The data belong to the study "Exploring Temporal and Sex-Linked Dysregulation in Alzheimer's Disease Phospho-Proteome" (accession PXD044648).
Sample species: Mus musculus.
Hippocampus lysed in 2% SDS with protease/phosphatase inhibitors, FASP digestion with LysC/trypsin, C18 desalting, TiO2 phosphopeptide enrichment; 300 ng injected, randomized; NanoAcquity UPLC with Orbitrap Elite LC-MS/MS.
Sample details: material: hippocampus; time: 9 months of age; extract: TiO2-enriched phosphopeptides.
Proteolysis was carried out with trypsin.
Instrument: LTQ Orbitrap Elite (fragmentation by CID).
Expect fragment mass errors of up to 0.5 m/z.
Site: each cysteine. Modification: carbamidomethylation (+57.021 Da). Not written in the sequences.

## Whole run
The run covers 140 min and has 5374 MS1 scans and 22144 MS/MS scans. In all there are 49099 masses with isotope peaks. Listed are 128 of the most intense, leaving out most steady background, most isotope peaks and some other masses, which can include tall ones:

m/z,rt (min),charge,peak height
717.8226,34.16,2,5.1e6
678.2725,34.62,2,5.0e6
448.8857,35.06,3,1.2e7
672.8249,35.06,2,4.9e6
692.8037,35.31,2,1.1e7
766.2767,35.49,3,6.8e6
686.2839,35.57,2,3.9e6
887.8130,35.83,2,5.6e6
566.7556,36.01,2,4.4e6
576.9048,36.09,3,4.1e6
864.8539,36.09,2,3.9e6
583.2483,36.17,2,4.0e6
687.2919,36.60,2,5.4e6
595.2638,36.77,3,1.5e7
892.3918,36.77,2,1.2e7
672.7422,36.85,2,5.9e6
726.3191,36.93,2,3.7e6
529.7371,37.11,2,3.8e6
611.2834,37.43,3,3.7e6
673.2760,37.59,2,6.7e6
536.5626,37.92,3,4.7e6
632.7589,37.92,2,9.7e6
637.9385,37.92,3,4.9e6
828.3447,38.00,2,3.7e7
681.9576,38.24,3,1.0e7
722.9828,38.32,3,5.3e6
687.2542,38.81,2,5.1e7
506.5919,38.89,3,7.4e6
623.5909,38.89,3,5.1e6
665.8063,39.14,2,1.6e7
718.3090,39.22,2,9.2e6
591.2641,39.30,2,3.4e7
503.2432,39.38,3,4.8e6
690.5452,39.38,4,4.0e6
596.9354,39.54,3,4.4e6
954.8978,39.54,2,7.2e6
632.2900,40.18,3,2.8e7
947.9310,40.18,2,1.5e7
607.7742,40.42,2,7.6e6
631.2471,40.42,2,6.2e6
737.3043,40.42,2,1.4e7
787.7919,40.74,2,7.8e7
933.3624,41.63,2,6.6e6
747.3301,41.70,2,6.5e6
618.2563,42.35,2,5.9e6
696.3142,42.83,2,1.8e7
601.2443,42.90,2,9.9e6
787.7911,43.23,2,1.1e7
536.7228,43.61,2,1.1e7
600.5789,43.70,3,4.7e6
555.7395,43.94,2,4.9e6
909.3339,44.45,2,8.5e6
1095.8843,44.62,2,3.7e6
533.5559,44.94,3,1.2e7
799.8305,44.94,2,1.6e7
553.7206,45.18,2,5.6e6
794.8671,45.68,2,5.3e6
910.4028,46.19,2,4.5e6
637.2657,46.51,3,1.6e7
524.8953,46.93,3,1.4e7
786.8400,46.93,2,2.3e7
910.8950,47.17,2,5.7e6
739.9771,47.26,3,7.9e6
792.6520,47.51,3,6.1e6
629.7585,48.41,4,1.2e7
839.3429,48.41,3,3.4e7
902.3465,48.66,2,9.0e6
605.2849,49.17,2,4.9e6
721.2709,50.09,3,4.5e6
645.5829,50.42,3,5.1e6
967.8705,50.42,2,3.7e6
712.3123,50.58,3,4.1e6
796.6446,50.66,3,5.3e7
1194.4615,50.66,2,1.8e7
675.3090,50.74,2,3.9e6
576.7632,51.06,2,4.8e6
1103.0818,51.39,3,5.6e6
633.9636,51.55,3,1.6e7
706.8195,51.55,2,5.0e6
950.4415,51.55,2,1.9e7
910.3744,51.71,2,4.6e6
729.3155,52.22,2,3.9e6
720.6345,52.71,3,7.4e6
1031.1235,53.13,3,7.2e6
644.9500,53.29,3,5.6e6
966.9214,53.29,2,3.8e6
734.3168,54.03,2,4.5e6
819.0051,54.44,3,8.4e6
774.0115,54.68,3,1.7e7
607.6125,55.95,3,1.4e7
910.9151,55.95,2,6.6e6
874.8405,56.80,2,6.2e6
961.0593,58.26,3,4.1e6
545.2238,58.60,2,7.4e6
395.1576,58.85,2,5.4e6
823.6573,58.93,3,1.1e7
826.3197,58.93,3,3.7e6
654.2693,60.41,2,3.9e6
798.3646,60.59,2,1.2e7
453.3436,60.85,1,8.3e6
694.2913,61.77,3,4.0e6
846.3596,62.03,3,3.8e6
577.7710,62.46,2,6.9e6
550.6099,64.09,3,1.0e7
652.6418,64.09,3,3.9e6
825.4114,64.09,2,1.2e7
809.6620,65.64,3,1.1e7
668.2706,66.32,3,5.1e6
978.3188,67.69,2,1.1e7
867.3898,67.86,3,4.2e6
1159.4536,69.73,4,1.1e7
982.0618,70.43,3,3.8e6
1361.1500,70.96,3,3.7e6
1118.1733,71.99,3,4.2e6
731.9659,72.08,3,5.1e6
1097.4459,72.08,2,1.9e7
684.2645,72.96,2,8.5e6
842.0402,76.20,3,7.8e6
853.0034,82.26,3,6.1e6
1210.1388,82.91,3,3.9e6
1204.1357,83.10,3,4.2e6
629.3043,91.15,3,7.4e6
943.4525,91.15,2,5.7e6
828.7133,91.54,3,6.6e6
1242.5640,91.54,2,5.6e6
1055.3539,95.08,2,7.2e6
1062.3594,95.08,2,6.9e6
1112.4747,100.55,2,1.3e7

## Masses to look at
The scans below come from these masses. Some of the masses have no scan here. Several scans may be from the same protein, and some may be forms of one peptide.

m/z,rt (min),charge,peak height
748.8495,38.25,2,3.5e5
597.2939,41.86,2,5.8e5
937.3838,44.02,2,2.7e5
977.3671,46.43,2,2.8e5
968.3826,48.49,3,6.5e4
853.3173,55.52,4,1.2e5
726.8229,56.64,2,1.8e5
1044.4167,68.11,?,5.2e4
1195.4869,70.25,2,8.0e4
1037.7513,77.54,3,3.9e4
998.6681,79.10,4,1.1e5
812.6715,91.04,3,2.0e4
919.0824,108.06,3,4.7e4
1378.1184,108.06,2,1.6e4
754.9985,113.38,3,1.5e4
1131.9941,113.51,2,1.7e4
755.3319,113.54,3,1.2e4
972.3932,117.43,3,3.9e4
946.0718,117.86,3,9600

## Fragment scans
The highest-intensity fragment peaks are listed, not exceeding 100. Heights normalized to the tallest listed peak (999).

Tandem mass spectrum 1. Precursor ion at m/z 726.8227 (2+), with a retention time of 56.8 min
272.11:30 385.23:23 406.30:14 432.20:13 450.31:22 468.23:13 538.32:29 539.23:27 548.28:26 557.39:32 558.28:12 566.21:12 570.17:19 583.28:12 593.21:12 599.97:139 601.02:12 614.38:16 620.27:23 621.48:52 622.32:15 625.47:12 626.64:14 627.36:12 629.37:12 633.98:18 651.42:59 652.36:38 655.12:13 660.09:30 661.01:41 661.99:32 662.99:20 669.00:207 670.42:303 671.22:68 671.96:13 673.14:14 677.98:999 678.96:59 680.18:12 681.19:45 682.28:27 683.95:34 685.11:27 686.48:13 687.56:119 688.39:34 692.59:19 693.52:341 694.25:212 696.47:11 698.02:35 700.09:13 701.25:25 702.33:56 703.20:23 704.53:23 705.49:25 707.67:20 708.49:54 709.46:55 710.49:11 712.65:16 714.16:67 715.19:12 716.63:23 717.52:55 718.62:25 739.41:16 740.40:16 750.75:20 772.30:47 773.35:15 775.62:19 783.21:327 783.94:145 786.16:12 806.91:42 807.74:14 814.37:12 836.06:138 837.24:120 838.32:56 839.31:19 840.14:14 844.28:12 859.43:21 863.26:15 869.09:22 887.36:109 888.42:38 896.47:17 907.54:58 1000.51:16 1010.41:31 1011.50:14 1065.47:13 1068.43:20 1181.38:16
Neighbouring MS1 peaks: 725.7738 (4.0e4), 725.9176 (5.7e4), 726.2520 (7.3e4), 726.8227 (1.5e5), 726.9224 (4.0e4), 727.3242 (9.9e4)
Potential peptides: {"SS[Phospho]PTLDSANDLPR": "moderate", "S[Phospho]SPTLDSANDLPR": "very low"}
Same sequence; the site is what is uncertain.
Peak annotations, assuming the first: 272.11: y2 | 385.23: y3 | 772.30: y7 | 887.36: y8 | 599.97: y11++ | 681.19: b6 | 1068.43: b10 | 468.23: b5-H3PO4 | 548.28: b5-H2O | 670.42: b7-H3PO4 | 538.32: a5 | 677.98: precursor-H3PO4++ | 773.35: y7 M+1 | 888.42: y8 M+1

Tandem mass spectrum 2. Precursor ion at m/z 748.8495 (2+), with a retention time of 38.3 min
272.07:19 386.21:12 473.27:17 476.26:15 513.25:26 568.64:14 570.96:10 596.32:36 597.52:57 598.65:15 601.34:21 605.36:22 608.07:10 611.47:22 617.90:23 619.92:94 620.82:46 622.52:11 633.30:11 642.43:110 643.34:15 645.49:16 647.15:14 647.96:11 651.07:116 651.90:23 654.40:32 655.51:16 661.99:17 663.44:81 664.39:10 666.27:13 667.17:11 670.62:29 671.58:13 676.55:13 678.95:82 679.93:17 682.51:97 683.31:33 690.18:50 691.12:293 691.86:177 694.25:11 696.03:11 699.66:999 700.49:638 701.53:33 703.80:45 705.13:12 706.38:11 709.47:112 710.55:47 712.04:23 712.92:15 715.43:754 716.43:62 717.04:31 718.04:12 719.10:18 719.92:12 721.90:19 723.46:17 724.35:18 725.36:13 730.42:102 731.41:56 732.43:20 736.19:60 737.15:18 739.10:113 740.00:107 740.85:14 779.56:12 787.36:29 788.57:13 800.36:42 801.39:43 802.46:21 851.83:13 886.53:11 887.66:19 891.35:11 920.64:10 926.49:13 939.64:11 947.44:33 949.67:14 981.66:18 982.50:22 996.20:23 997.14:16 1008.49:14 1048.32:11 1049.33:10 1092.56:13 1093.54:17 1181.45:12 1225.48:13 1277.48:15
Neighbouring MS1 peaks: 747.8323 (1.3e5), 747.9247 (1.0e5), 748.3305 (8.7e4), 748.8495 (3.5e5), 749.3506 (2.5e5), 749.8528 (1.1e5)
Potential peptides: {"QS[Phospho]PGHQSPPASPVK": "very low", "QSPGHQSPPAS[Phospho]PVK": "very low"}
Same sequence; the site is what is uncertain.
Peak annotations, assuming the first: 601.34: y12++ | 715.43: b6 | 996.20: b9 | 801.39: b8-H3PO4 | 699.66: precursor-H3PO4++ | 716.43: b6 M+1 | 997.14: b9 M+1

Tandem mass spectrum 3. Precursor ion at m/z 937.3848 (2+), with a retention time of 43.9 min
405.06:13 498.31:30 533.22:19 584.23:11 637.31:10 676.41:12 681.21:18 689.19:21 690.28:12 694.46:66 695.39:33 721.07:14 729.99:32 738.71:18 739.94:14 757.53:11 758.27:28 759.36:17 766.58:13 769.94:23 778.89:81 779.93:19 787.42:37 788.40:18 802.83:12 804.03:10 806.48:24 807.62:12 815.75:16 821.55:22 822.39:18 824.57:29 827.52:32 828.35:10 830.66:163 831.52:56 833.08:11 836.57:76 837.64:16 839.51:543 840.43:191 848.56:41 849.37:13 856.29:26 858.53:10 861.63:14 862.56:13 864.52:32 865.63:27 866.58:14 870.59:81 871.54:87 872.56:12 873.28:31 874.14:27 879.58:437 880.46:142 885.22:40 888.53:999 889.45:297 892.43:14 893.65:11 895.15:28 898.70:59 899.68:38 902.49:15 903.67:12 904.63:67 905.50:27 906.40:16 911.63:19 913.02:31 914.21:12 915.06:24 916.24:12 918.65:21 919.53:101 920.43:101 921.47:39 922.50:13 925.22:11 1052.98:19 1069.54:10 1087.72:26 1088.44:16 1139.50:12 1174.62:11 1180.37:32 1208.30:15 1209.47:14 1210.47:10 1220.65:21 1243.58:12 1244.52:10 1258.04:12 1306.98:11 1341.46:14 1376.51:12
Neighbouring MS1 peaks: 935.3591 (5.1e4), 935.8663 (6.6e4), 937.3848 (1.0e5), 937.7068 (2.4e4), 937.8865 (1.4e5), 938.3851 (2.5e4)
Potential peptides: {"SDDSKS[Phospho]SS[Phospho]PEPVTHLK": "low", "SDDSKSS[Phospho]S[Phospho]PEPVTHLK": "very low", "SDDSKS[Phospho]S[Phospho]SPEPVTHLK": "very low", "SDDS[Phospho]KSSS[Phospho]PEPVTHLK": "very low"}
Same sequence; the site is what is uncertain.
Peak annotations, assuming the first: 498.31: y4 | 694.46: y6 | 920.43: y8 | 1087.72: y9 | 778.89: y13++ | 836.57: y14++ | 1180.37: b10 | 806.48: y7-NH3 | 729.99: y13-H3PO4++ | 689.19: b7-H3PO4 | 856.29: b8-H3PO4 | 888.53: precursor-H3PO4++ | 690.28: b7-H3PO4 M+1 | 695.39: y6 M+1 | 807.62: y7-NH3 M+1 | 921.47: y8 M+1

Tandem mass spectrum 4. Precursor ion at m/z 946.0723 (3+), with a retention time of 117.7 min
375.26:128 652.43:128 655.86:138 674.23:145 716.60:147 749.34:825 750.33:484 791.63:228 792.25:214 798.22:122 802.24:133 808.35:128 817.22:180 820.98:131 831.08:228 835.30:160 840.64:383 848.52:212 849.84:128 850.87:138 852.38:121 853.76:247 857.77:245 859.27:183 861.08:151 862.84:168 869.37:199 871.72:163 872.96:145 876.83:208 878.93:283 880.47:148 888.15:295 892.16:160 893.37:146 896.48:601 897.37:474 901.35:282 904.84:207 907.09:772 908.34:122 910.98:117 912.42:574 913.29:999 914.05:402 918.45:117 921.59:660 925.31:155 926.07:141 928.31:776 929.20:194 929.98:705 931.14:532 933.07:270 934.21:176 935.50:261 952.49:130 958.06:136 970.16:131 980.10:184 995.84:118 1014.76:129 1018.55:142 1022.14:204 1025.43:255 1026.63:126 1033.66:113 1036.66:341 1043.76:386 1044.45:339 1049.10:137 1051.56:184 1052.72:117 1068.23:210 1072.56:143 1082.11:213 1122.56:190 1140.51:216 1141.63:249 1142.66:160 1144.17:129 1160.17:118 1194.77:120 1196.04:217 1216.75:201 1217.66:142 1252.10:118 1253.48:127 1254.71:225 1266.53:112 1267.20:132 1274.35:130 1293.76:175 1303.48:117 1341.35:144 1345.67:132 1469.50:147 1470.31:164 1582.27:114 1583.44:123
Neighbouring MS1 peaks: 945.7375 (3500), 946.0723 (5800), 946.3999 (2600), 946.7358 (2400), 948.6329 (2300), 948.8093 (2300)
Potential peptides: {"ES[Phospho]ETFSDSS[Phospho]PIEIIDEFPTFVSAK picked at isotope +1": "low", "ESETFS[Phospho]DSS[Phospho]PIEIIDEFPTFVSAK picked at isotope +1": "very low", "ESET[Phospho]FSDSS[Phospho]PIEIIDEFPTFVSAK picked at isotope +1": "very low", "ESETFSDS[Phospho]S[Phospho]PIEIIDEFPTFVSAK picked at isotope +1": "very low"}
Same sequence; the site is what is uncertain.
Peak annotations, assuming the first: 652.43: y6 | 749.34: y7 | 896.48: y8 | 1025.43: y9 | 1140.51: y10 | 1253.48: y11 | 853.76: y15++ | 674.23: b5 | 1469.50: b12 | 791.63: b13++ | 848.52: b14++ | 1043.76: b17++ | 888.15: y16-H3PO4++ | 921.59: b16-H3PO4++ | 913.29: precursor-H3PO4+++ | 750.33: y7 M+1 | 1470.31: b12 M+1

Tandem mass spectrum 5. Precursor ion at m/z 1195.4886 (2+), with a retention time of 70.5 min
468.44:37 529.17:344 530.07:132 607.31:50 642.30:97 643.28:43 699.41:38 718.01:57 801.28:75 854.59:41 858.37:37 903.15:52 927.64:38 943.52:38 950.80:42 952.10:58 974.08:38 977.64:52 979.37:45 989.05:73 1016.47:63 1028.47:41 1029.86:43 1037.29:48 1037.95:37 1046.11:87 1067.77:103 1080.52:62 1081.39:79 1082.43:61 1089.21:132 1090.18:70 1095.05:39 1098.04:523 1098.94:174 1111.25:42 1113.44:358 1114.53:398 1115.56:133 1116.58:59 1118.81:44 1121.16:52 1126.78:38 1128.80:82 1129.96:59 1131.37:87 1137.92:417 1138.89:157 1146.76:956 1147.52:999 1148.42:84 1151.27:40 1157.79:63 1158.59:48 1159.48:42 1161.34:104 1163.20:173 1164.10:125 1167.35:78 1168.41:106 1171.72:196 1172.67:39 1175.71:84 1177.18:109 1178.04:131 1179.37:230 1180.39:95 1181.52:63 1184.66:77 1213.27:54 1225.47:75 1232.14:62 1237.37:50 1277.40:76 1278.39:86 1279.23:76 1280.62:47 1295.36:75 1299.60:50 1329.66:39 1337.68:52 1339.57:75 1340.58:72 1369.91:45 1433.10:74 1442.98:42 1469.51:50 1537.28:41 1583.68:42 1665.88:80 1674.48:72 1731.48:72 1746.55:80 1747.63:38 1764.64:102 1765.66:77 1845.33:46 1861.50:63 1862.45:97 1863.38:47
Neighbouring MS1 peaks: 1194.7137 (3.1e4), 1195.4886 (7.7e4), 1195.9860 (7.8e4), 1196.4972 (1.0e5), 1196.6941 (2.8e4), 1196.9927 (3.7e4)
Potential peptides: {"S[Phospho]DDGLSAASS[Phospho]PEPGTSELPGDLK": "low", "S[Phospho]DDGLSAAS[Phospho]SPEPGTSELPGDLK": "very low", "SDDGLSAAS[Phospho]S[Phospho]PEPGTSELPGDLK": "very low", "SDDGLS[Phospho]AASS[Phospho]PEPGTSELPGDLK": "very low"}
Same sequence; the site is what is uncertain.
Peak annotations, assuming the first: 529.17: y5 | 642.30: y6 | 858.37: y8 | 1016.47: y10 | 1113.44: y11 | 1339.57: y13 | 1277.40: b12 | 1861.50: b18 | 1225.47: y12-NH3 | 1179.37: b12-H3PO4 | 1146.76: precursor-H3PO4++ | 530.07: y5 M+1 | 643.28: y6 M+1 | 1180.39: b12-H3PO4 M+1 | 1340.58: y13 M+1

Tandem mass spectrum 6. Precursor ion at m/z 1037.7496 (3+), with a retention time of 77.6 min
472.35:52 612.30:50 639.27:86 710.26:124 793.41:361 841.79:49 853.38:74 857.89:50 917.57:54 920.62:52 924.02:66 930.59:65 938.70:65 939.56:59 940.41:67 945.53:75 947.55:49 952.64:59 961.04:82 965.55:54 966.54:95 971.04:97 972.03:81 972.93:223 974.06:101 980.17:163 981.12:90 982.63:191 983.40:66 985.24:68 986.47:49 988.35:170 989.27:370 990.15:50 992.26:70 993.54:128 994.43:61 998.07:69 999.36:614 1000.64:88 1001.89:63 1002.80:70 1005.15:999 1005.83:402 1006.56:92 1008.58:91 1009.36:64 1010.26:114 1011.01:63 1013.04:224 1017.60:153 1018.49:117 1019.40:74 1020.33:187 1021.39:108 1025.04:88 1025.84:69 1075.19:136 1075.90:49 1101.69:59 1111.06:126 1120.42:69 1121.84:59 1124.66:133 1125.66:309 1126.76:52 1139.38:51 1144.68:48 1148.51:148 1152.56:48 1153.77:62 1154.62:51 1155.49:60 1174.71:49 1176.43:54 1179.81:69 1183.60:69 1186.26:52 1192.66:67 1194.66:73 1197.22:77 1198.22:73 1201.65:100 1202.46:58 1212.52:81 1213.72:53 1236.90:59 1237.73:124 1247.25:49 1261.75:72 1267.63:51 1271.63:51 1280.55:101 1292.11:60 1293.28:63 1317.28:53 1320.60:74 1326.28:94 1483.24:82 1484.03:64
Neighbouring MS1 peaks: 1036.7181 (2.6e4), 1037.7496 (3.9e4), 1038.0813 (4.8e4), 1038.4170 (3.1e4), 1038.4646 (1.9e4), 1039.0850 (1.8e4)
Potential peptides: {"SLFLEQSSAGQYTNS[Phospho]DEEDGYAS[Phospho]PEVK": "low", "SLFLEQSSAGQYT[Phospho]NSDEEDGYAS[Phospho]PEVK": "very low", "SLFLEQSSAGQYTNSDEEDGY[Phospho]AS[Phospho]PEVK": "very low"}
Same sequence; the site is what is uncertain.
Peak annotations, assuming the first: 472.35: y4 | 639.27: y5 | 710.26: y6 | 793.41: y13++ | 982.63: y16++ | 1075.19: y18++ | 1326.28: y23++ | 1020.33: b10 | 1148.51: b11 | 1201.65: b21++ | 1483.24: b26++ | 612.30: y6-H3PO4 | 947.55: y9-H3PO4 | 1212.52: y22-H3PO4++ | 1025.04: b18-H2O++ | 1152.56: b21-H3PO4++ | 1271.63: b23-H3PO4++ | 1005.15: precursor-H3PO4+++ | 1021.39: b10 M+1

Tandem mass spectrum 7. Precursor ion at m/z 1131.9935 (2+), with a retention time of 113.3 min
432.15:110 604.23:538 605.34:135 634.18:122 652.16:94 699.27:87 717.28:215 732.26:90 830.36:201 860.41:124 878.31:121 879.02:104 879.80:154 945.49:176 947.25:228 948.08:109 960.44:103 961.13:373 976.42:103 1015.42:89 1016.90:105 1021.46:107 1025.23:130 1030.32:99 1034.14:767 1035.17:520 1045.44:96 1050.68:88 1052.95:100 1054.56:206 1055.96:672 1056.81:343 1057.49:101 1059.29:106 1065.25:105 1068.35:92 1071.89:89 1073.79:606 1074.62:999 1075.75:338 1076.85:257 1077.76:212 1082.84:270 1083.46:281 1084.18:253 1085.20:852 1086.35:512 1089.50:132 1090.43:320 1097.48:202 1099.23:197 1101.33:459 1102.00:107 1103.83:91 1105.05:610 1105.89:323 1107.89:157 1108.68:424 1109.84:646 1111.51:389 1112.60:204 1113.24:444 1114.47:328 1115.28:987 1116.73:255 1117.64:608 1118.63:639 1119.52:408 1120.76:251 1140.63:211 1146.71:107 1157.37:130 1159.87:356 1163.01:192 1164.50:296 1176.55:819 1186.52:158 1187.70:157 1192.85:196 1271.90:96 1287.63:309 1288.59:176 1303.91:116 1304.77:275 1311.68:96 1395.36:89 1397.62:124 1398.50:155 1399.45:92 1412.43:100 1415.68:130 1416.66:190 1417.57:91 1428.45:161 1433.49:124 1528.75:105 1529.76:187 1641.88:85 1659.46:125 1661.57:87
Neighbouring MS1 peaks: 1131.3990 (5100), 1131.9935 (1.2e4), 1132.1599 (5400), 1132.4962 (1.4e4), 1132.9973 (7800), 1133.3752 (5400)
Potential peptides: {"S[Phospho]SSS[Phospho]PELQTLQDILGDLGDK": "very low", "SS[Phospho]SS[Phospho]PELQTLQDILGDLGDK": "very low", "SSS[Phospho]S[Phospho]PELQTLQDILGDLGDK": "very low", "S[Phospho]SS[Phospho]SPELQTLQDILGDLGDK": "very low"}
Same sequence; the site is what is uncertain.
Peak annotations, assuming the first: 432.15: y4 | 604.23: y6 | 717.28: y7 | 945.49: y9 | 1073.79: y10 | 1186.52: y11 | 1287.63: y12 | 1415.68: y13 | 1528.75: y14 | 976.42: b8 | 1433.49: b12 | 878.31: b8-H3PO4 | 1059.29: b9-H2O | 830.36: y8 or b7-H2O | 605.34: y6 M+1 | 1288.59: y12 M+1

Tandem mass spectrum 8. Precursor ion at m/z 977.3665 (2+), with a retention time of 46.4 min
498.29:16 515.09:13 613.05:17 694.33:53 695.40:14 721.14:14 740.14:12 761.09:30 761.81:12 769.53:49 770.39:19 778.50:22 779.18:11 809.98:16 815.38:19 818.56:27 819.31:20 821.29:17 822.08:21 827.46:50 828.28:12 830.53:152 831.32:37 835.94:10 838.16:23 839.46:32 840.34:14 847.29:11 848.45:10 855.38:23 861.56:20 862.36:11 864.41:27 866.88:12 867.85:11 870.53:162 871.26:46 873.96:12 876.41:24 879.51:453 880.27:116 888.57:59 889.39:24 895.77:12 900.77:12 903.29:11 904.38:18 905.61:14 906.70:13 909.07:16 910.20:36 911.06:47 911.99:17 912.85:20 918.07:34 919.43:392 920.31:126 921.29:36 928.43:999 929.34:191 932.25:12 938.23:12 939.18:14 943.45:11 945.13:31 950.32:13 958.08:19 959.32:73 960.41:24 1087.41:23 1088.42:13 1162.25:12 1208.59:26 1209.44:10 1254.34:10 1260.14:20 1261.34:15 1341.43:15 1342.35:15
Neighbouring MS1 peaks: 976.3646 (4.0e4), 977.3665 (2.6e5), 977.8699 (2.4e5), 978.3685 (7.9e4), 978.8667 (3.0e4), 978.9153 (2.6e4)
Potential peptides: {"SDDS[Phospho]KSS[Phospho]S[Phospho]PEPVTHLK": "low", "SDDS[Phospho]KS[Phospho]SS[Phospho]PEPVTHLK": "very low", "S[Phospho]DDSKSS[Phospho]S[Phospho]PEPVTHLK": "very low"}
Same sequence; the site is what is uncertain.
Peak annotations, assuming the first: 694.33: y6 | 1087.41: y9 | 876.41: y14++ | 827.46: y14-H3PO4++ | 855.38: b15-H3PO4++ | 928.43: precursor-H3PO4++ | 695.40: y6 M+1 | 1088.42: y9 M+1

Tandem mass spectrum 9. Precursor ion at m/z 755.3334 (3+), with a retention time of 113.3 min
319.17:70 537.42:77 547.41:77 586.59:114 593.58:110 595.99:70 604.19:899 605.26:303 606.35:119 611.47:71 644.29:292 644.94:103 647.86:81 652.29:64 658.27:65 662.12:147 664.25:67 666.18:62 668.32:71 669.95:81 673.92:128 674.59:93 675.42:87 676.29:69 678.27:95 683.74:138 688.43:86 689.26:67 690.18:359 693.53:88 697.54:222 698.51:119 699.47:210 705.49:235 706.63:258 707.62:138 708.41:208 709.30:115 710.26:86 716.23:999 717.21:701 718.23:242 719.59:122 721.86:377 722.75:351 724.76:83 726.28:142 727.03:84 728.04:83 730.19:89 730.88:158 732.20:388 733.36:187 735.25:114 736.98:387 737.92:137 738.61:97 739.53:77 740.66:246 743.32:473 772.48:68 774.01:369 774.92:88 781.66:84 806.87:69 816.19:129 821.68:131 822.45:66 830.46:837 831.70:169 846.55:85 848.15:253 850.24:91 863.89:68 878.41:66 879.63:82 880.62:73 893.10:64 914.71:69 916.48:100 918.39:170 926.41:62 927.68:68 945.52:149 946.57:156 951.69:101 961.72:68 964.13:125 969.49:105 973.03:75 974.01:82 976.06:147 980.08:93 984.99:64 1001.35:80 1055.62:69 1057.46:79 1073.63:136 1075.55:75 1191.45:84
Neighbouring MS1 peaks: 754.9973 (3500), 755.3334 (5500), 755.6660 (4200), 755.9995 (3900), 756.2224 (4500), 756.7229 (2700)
Potential peptides: {"S[Phospho]SSS[Phospho]PELQTLQDILGDLGDK picked at isotope +1": "very low", "SSS[Phospho]S[Phospho]PELQTLQDILGDLGDK picked at isotope +1": "very low", "SS[Phospho]SS[Phospho]PELQTLQDILGDLGDK picked at isotope +1": "very low", "S[Phospho]SS[Phospho]SPELQTLQDILGDLGDK picked at isotope +1": "very low"}
Same sequence; the site is what is uncertain.
Peak annotations, assuming the first: 319.17: y3 | 604.19: y6 | 945.52: y9 | 1073.63: y10 | 537.42: y10++ | 644.29: y12++ | 961.72: y17++ | 735.25: b6 | 848.15: b7 | 976.06: b8 | 774.01: b13++ | 916.48: b16++ | 973.03: b17++ | 1001.35: b18++ | 668.32: b12-H3PO4++ | 724.76: b13-H3PO4++ | 708.41: y13++ or b12-H2O++ | 830.46: y8 or b14++ | 605.26: y6 M+1

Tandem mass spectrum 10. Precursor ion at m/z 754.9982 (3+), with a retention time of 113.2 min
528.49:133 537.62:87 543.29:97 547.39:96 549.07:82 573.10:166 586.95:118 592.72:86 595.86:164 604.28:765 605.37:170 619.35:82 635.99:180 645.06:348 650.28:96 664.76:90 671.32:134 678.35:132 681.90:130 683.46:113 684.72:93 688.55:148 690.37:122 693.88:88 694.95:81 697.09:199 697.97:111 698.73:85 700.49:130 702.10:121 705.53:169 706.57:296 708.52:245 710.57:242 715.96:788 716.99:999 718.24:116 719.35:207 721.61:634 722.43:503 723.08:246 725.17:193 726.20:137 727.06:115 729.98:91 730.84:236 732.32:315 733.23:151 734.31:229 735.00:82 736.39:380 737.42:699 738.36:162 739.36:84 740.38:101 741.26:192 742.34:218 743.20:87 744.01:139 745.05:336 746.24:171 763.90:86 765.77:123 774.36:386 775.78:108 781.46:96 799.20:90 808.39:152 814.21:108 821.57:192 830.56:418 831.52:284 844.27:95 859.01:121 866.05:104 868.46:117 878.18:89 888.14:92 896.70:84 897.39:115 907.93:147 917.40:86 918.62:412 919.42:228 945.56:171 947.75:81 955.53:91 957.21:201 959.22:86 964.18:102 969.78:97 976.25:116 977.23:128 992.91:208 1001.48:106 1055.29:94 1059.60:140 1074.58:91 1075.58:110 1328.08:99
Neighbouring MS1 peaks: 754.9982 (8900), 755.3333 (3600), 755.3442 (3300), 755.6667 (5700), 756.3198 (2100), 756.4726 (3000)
Potential peptides: {"S[Phospho]SSS[Phospho]PELQTLQDILGDLGDK": "low", "SS[Phospho]SS[Phospho]PELQTLQDILGDLGDK": "very low", "SSS[Phospho]S[Phospho]PELQTLQDILGDLGDK": "very low", "S[Phospho]SS[Phospho]SPELQTLQDILGDLGDK": "very low"}
Same sequence; the site is what is uncertain.
Peak annotations, assuming the first: 547.39: y5 | 604.28: y6 | 945.56: y9 | 976.25: b8 | 595.86: b10++ | 859.01: b15++ | 1001.48: b18++ | 781.46: b14-H3PO4++ | 708.52: y13++ or b12-H2O++ | 830.56: y8 or b14++ | 878.18: y16++ or b8-H3PO4 | 605.37: y6 M+1

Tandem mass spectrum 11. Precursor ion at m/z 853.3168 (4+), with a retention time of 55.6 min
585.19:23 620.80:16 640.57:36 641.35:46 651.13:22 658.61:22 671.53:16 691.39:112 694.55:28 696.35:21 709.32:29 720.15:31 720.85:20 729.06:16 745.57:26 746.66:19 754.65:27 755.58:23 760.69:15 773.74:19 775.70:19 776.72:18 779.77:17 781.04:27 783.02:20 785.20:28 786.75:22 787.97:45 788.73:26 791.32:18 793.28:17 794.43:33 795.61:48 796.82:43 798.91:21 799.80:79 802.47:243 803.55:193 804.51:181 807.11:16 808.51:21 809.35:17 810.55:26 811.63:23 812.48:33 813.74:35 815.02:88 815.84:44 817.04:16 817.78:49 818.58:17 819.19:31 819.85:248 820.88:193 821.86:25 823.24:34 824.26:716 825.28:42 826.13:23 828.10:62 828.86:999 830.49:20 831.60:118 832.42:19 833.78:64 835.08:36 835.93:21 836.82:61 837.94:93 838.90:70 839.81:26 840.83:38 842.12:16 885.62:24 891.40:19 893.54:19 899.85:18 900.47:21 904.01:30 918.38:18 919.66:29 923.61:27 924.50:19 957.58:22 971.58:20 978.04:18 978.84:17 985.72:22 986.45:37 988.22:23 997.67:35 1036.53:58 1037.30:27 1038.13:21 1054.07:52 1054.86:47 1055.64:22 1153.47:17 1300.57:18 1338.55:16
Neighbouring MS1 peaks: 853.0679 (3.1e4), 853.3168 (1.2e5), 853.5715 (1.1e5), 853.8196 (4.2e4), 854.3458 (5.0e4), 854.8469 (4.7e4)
Potential peptides: {"TPTPLMANDS[Phospho]TETSEAGEEEEDHEGDS[Phospho]ENK picked at isotope +1": "very low", "TPTPLMANDS[Phospho]TETS[Phospho]EAGEEEEDHEGDSENK picked at isotope +1": "very low", "TPTPLMANDST[Phospho]ETSEAGEEEEDHEGDS[Phospho]ENK picked at isotope +1": "very low"}
Same sequence; the site is what is uncertain.
Peak annotations, assuming the first: 691.39: y18+++ | 641.35: b6 | 815.02: b16-H3PO4++ | 828.86: precursor-H3PO4++++

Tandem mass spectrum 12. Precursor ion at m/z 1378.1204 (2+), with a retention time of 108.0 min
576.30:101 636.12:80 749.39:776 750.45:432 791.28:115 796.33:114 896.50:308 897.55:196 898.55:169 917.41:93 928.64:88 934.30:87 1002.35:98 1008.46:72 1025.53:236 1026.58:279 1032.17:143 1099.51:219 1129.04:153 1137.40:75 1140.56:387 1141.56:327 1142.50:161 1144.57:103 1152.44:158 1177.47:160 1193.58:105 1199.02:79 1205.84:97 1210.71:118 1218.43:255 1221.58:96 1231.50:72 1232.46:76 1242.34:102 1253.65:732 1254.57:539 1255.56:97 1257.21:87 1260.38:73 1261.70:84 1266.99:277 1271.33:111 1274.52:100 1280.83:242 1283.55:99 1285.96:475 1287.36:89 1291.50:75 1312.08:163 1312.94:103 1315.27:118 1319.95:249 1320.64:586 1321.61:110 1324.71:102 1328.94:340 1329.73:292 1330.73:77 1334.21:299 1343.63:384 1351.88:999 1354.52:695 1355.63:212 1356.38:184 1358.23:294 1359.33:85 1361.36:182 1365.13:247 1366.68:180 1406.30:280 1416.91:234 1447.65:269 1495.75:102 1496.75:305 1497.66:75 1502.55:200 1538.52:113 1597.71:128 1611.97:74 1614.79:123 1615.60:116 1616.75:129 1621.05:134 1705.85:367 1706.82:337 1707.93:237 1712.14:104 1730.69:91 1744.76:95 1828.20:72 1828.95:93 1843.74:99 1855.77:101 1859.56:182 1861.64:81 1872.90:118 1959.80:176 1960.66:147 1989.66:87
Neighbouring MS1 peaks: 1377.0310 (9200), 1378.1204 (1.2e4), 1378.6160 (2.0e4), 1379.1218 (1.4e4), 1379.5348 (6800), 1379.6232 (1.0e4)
Potential peptides: {"ESETFSDSS[Phospho]PIEIIDEFPTFVSAK": "high", "ESETFSDS[Phospho]SPIEIIDEFPTFVSAK": "very low"}
Same sequence; the site is what is uncertain.
Peak annotations, assuming the first: 749.39: y7 | 896.50: y8 | 1025.53: y9 | 1140.56: y10 | 1253.65: y11 | 1366.68: y12 | 1495.75: y13 | 1705.85: y15 | 1872.90: y16 | 1959.80: y17 | 1205.84: y21++ | 796.33: b7 | 1260.38: b11 | 1502.55: b13 | 1730.69: b15 | 1008.46: y9-NH3 | 576.30: b5-H2O | 1291.50: b12-H3PO4 | 1597.71: b14-H2O | 1232.46: a11 | 1328.94: precursor-H3PO4++ | 750.45: y7 M+1 | 897.55: y8 M+1 | 1141.56: y10 M+1 | 1254.57: y11 M+1 | 1706.82: y15 M+1 | 1960.66: y17 M+1

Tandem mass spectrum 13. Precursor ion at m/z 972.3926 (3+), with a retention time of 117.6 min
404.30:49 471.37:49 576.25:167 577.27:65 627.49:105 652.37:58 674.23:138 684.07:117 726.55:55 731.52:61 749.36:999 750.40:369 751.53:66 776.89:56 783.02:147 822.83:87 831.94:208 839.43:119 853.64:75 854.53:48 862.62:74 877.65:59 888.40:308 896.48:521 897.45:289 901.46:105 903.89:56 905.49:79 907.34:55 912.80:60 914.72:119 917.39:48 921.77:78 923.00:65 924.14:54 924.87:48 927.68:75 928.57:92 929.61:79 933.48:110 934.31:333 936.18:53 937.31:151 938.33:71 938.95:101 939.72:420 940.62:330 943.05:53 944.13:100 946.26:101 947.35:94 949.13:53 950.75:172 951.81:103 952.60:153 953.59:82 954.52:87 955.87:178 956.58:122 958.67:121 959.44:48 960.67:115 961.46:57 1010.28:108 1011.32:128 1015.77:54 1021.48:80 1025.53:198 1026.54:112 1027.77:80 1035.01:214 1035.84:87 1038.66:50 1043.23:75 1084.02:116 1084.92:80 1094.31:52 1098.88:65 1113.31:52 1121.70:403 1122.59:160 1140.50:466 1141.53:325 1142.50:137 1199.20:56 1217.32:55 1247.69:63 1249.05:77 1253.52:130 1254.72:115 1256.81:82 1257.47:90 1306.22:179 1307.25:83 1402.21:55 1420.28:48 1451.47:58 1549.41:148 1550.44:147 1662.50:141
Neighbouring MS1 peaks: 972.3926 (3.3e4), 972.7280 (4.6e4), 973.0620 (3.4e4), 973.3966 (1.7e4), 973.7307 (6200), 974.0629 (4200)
Potential peptides: unassigned

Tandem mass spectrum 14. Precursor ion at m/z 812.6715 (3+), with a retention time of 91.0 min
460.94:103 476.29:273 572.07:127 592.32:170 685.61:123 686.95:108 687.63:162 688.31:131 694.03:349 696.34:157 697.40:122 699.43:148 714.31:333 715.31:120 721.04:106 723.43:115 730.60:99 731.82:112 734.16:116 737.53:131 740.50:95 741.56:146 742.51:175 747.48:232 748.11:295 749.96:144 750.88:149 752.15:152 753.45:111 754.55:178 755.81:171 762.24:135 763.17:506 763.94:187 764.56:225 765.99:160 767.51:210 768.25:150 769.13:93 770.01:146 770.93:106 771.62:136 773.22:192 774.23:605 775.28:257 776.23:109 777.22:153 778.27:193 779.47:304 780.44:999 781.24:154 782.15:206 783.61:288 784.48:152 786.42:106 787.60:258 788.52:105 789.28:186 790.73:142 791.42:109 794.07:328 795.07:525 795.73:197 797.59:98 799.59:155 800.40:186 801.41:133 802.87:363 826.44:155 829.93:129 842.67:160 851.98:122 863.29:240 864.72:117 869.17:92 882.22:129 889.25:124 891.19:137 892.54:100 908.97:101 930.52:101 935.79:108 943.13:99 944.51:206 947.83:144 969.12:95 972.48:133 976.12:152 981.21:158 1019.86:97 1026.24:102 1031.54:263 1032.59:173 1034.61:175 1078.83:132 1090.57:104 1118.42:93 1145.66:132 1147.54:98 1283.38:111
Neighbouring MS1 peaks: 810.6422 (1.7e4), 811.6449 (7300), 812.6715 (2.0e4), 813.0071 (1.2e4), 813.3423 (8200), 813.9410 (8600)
Potential peptides: no reliable match

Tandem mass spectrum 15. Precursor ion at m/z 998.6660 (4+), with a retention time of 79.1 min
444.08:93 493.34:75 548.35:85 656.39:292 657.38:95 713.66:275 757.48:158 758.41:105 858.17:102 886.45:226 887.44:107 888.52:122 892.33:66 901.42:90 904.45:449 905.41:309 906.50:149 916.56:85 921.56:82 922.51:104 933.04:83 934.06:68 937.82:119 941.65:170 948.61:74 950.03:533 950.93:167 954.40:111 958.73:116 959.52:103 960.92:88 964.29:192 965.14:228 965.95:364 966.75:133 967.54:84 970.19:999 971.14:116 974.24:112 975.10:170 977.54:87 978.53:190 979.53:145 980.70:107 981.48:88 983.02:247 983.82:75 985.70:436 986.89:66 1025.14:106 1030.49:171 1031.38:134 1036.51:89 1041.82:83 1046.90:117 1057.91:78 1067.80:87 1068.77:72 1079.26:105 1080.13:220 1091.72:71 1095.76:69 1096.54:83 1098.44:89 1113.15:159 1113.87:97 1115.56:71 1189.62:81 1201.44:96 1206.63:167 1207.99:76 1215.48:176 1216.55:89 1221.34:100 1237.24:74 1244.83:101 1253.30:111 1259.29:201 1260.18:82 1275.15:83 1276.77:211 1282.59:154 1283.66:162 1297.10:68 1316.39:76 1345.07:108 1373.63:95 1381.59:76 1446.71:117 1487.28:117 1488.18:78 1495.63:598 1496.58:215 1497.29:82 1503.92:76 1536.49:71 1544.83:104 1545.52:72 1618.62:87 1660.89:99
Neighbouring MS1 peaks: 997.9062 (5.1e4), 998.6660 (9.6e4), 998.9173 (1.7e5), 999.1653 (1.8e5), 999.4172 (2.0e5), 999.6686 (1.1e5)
Potential peptides: {"IDEPNTPYHNMIGDDEDAYSDS[Phospho]EGNEVM[Oxidation]TPDILAK": "low", "IDEPNTPYHNMIGDDEDAYS[Phospho]DSEGNEVM[Oxidation]TPDILAK": "very low", "IDEPNT[Phospho]PYHNMIGDDEDAYSDSEGNEVM[Oxidation]TPDILAK": "very low"}
Same sequence; the site is what is uncertain.
Peak annotations, assuming the first: 656.39: y6 | 757.48: y7 | 904.45: y8 | 901.42: y16++ | 983.02: y17++ | 921.56: b16++ | 1095.76: b19++ | 1345.07: b23++ | 1373.63: b24++ | 1544.83: b27++ | 886.45: y8-H2O | 1115.56: y10-NH3 | 1091.72: y20-H3PO4++ | 1381.59: b25-H3PO4++ | 657.38: y6 M+1 | 887.44: y8-H2O M+1 | 905.41: y8 M+1

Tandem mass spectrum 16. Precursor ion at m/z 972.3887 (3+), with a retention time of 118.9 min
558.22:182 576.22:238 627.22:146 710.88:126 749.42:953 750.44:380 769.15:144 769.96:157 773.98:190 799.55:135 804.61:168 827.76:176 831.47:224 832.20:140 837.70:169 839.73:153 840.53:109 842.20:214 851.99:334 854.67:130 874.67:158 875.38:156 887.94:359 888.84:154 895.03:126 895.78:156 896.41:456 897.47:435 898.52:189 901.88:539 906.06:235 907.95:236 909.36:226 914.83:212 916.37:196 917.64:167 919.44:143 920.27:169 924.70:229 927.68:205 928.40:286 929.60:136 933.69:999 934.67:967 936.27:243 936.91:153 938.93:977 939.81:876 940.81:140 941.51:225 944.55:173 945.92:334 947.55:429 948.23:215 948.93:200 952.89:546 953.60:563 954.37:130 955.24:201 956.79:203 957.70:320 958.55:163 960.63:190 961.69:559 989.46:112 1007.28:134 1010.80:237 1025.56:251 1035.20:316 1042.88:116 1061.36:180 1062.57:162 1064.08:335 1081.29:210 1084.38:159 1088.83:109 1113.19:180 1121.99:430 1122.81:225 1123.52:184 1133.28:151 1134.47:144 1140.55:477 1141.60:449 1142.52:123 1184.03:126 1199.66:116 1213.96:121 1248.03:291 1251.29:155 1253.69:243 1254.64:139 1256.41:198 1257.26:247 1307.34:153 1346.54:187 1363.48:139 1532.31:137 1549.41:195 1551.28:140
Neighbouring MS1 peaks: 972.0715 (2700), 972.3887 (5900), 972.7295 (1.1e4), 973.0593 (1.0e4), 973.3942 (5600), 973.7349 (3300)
Potential peptides: no peptide assigned

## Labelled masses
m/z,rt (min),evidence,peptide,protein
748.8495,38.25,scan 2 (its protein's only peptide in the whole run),QS[Phospho]PGHQSPPASPVK (only a guess),"Znf687, if the peptide is right (rests on one peptide)"
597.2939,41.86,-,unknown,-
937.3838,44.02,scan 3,SDDSKS[Phospho]SS[Phospho]PEPVTHLK (site uncertain),Arhgap1
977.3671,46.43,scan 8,SDDS[Phospho]KSS[Phospho]S[Phospho]PEPVTHLK (site uncertain),Arhgap1
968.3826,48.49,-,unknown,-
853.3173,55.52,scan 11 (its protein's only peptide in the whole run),TPTPLMANDS[Phospho]TETSEAGEEEEDHEGDS[Phospho]ENK picked at isotope +1 (only a guess),"Vat1l, if the peptide is right (rests on one peptide)"
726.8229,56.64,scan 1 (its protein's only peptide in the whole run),SS[Phospho]PTLDSANDLPR (site uncertain),Pikfyve (rests on one peptide)
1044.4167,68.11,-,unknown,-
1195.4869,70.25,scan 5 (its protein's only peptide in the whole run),S[Phospho]DDGLSAASS[Phospho]PEPGTSELPGDLK (only a guess),"Bcl11b, if the peptide is right (rests on one peptide)"
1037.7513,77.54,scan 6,SLFLEQSSAGQYTNS[Phospho]DEEDGYAS[Phospho]PEVK (site uncertain),Rimbp2
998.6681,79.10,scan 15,IDEPNTPYHNMIGDDEDAYSDS[Phospho]EGNEVM[Oxidation]TPDILAK (site uncertain),Ppp1r2
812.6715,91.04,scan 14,unknown,-
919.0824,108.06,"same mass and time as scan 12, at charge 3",ESETFSDSS[Phospho]PIEIIDEFPTFVSAK (site uncertain),Rtn4
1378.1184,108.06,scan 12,ESETFSDSS[Phospho]PIEIIDEFPTFVSAK (site uncertain),Rtn4
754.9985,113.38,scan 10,S[Phospho]SSS[Phospho]PELQTLQDILGDLGDK (site uncertain),Tsc2
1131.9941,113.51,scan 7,S[Phospho]SSS[Phospho]PELQTLQDILGDLGDK (site uncertain),Tsc2
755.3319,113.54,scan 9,S[Phospho]SSS[Phospho]PELQTLQDILGDLGDK picked at isotope +1 (site uncertain),Tsc2
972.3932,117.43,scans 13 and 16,unknown,-
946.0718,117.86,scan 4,ES[Phospho]ETFSDSS[Phospho]PIEIIDEFPTFVSAK picked at isotope +1 (site uncertain),Rtn4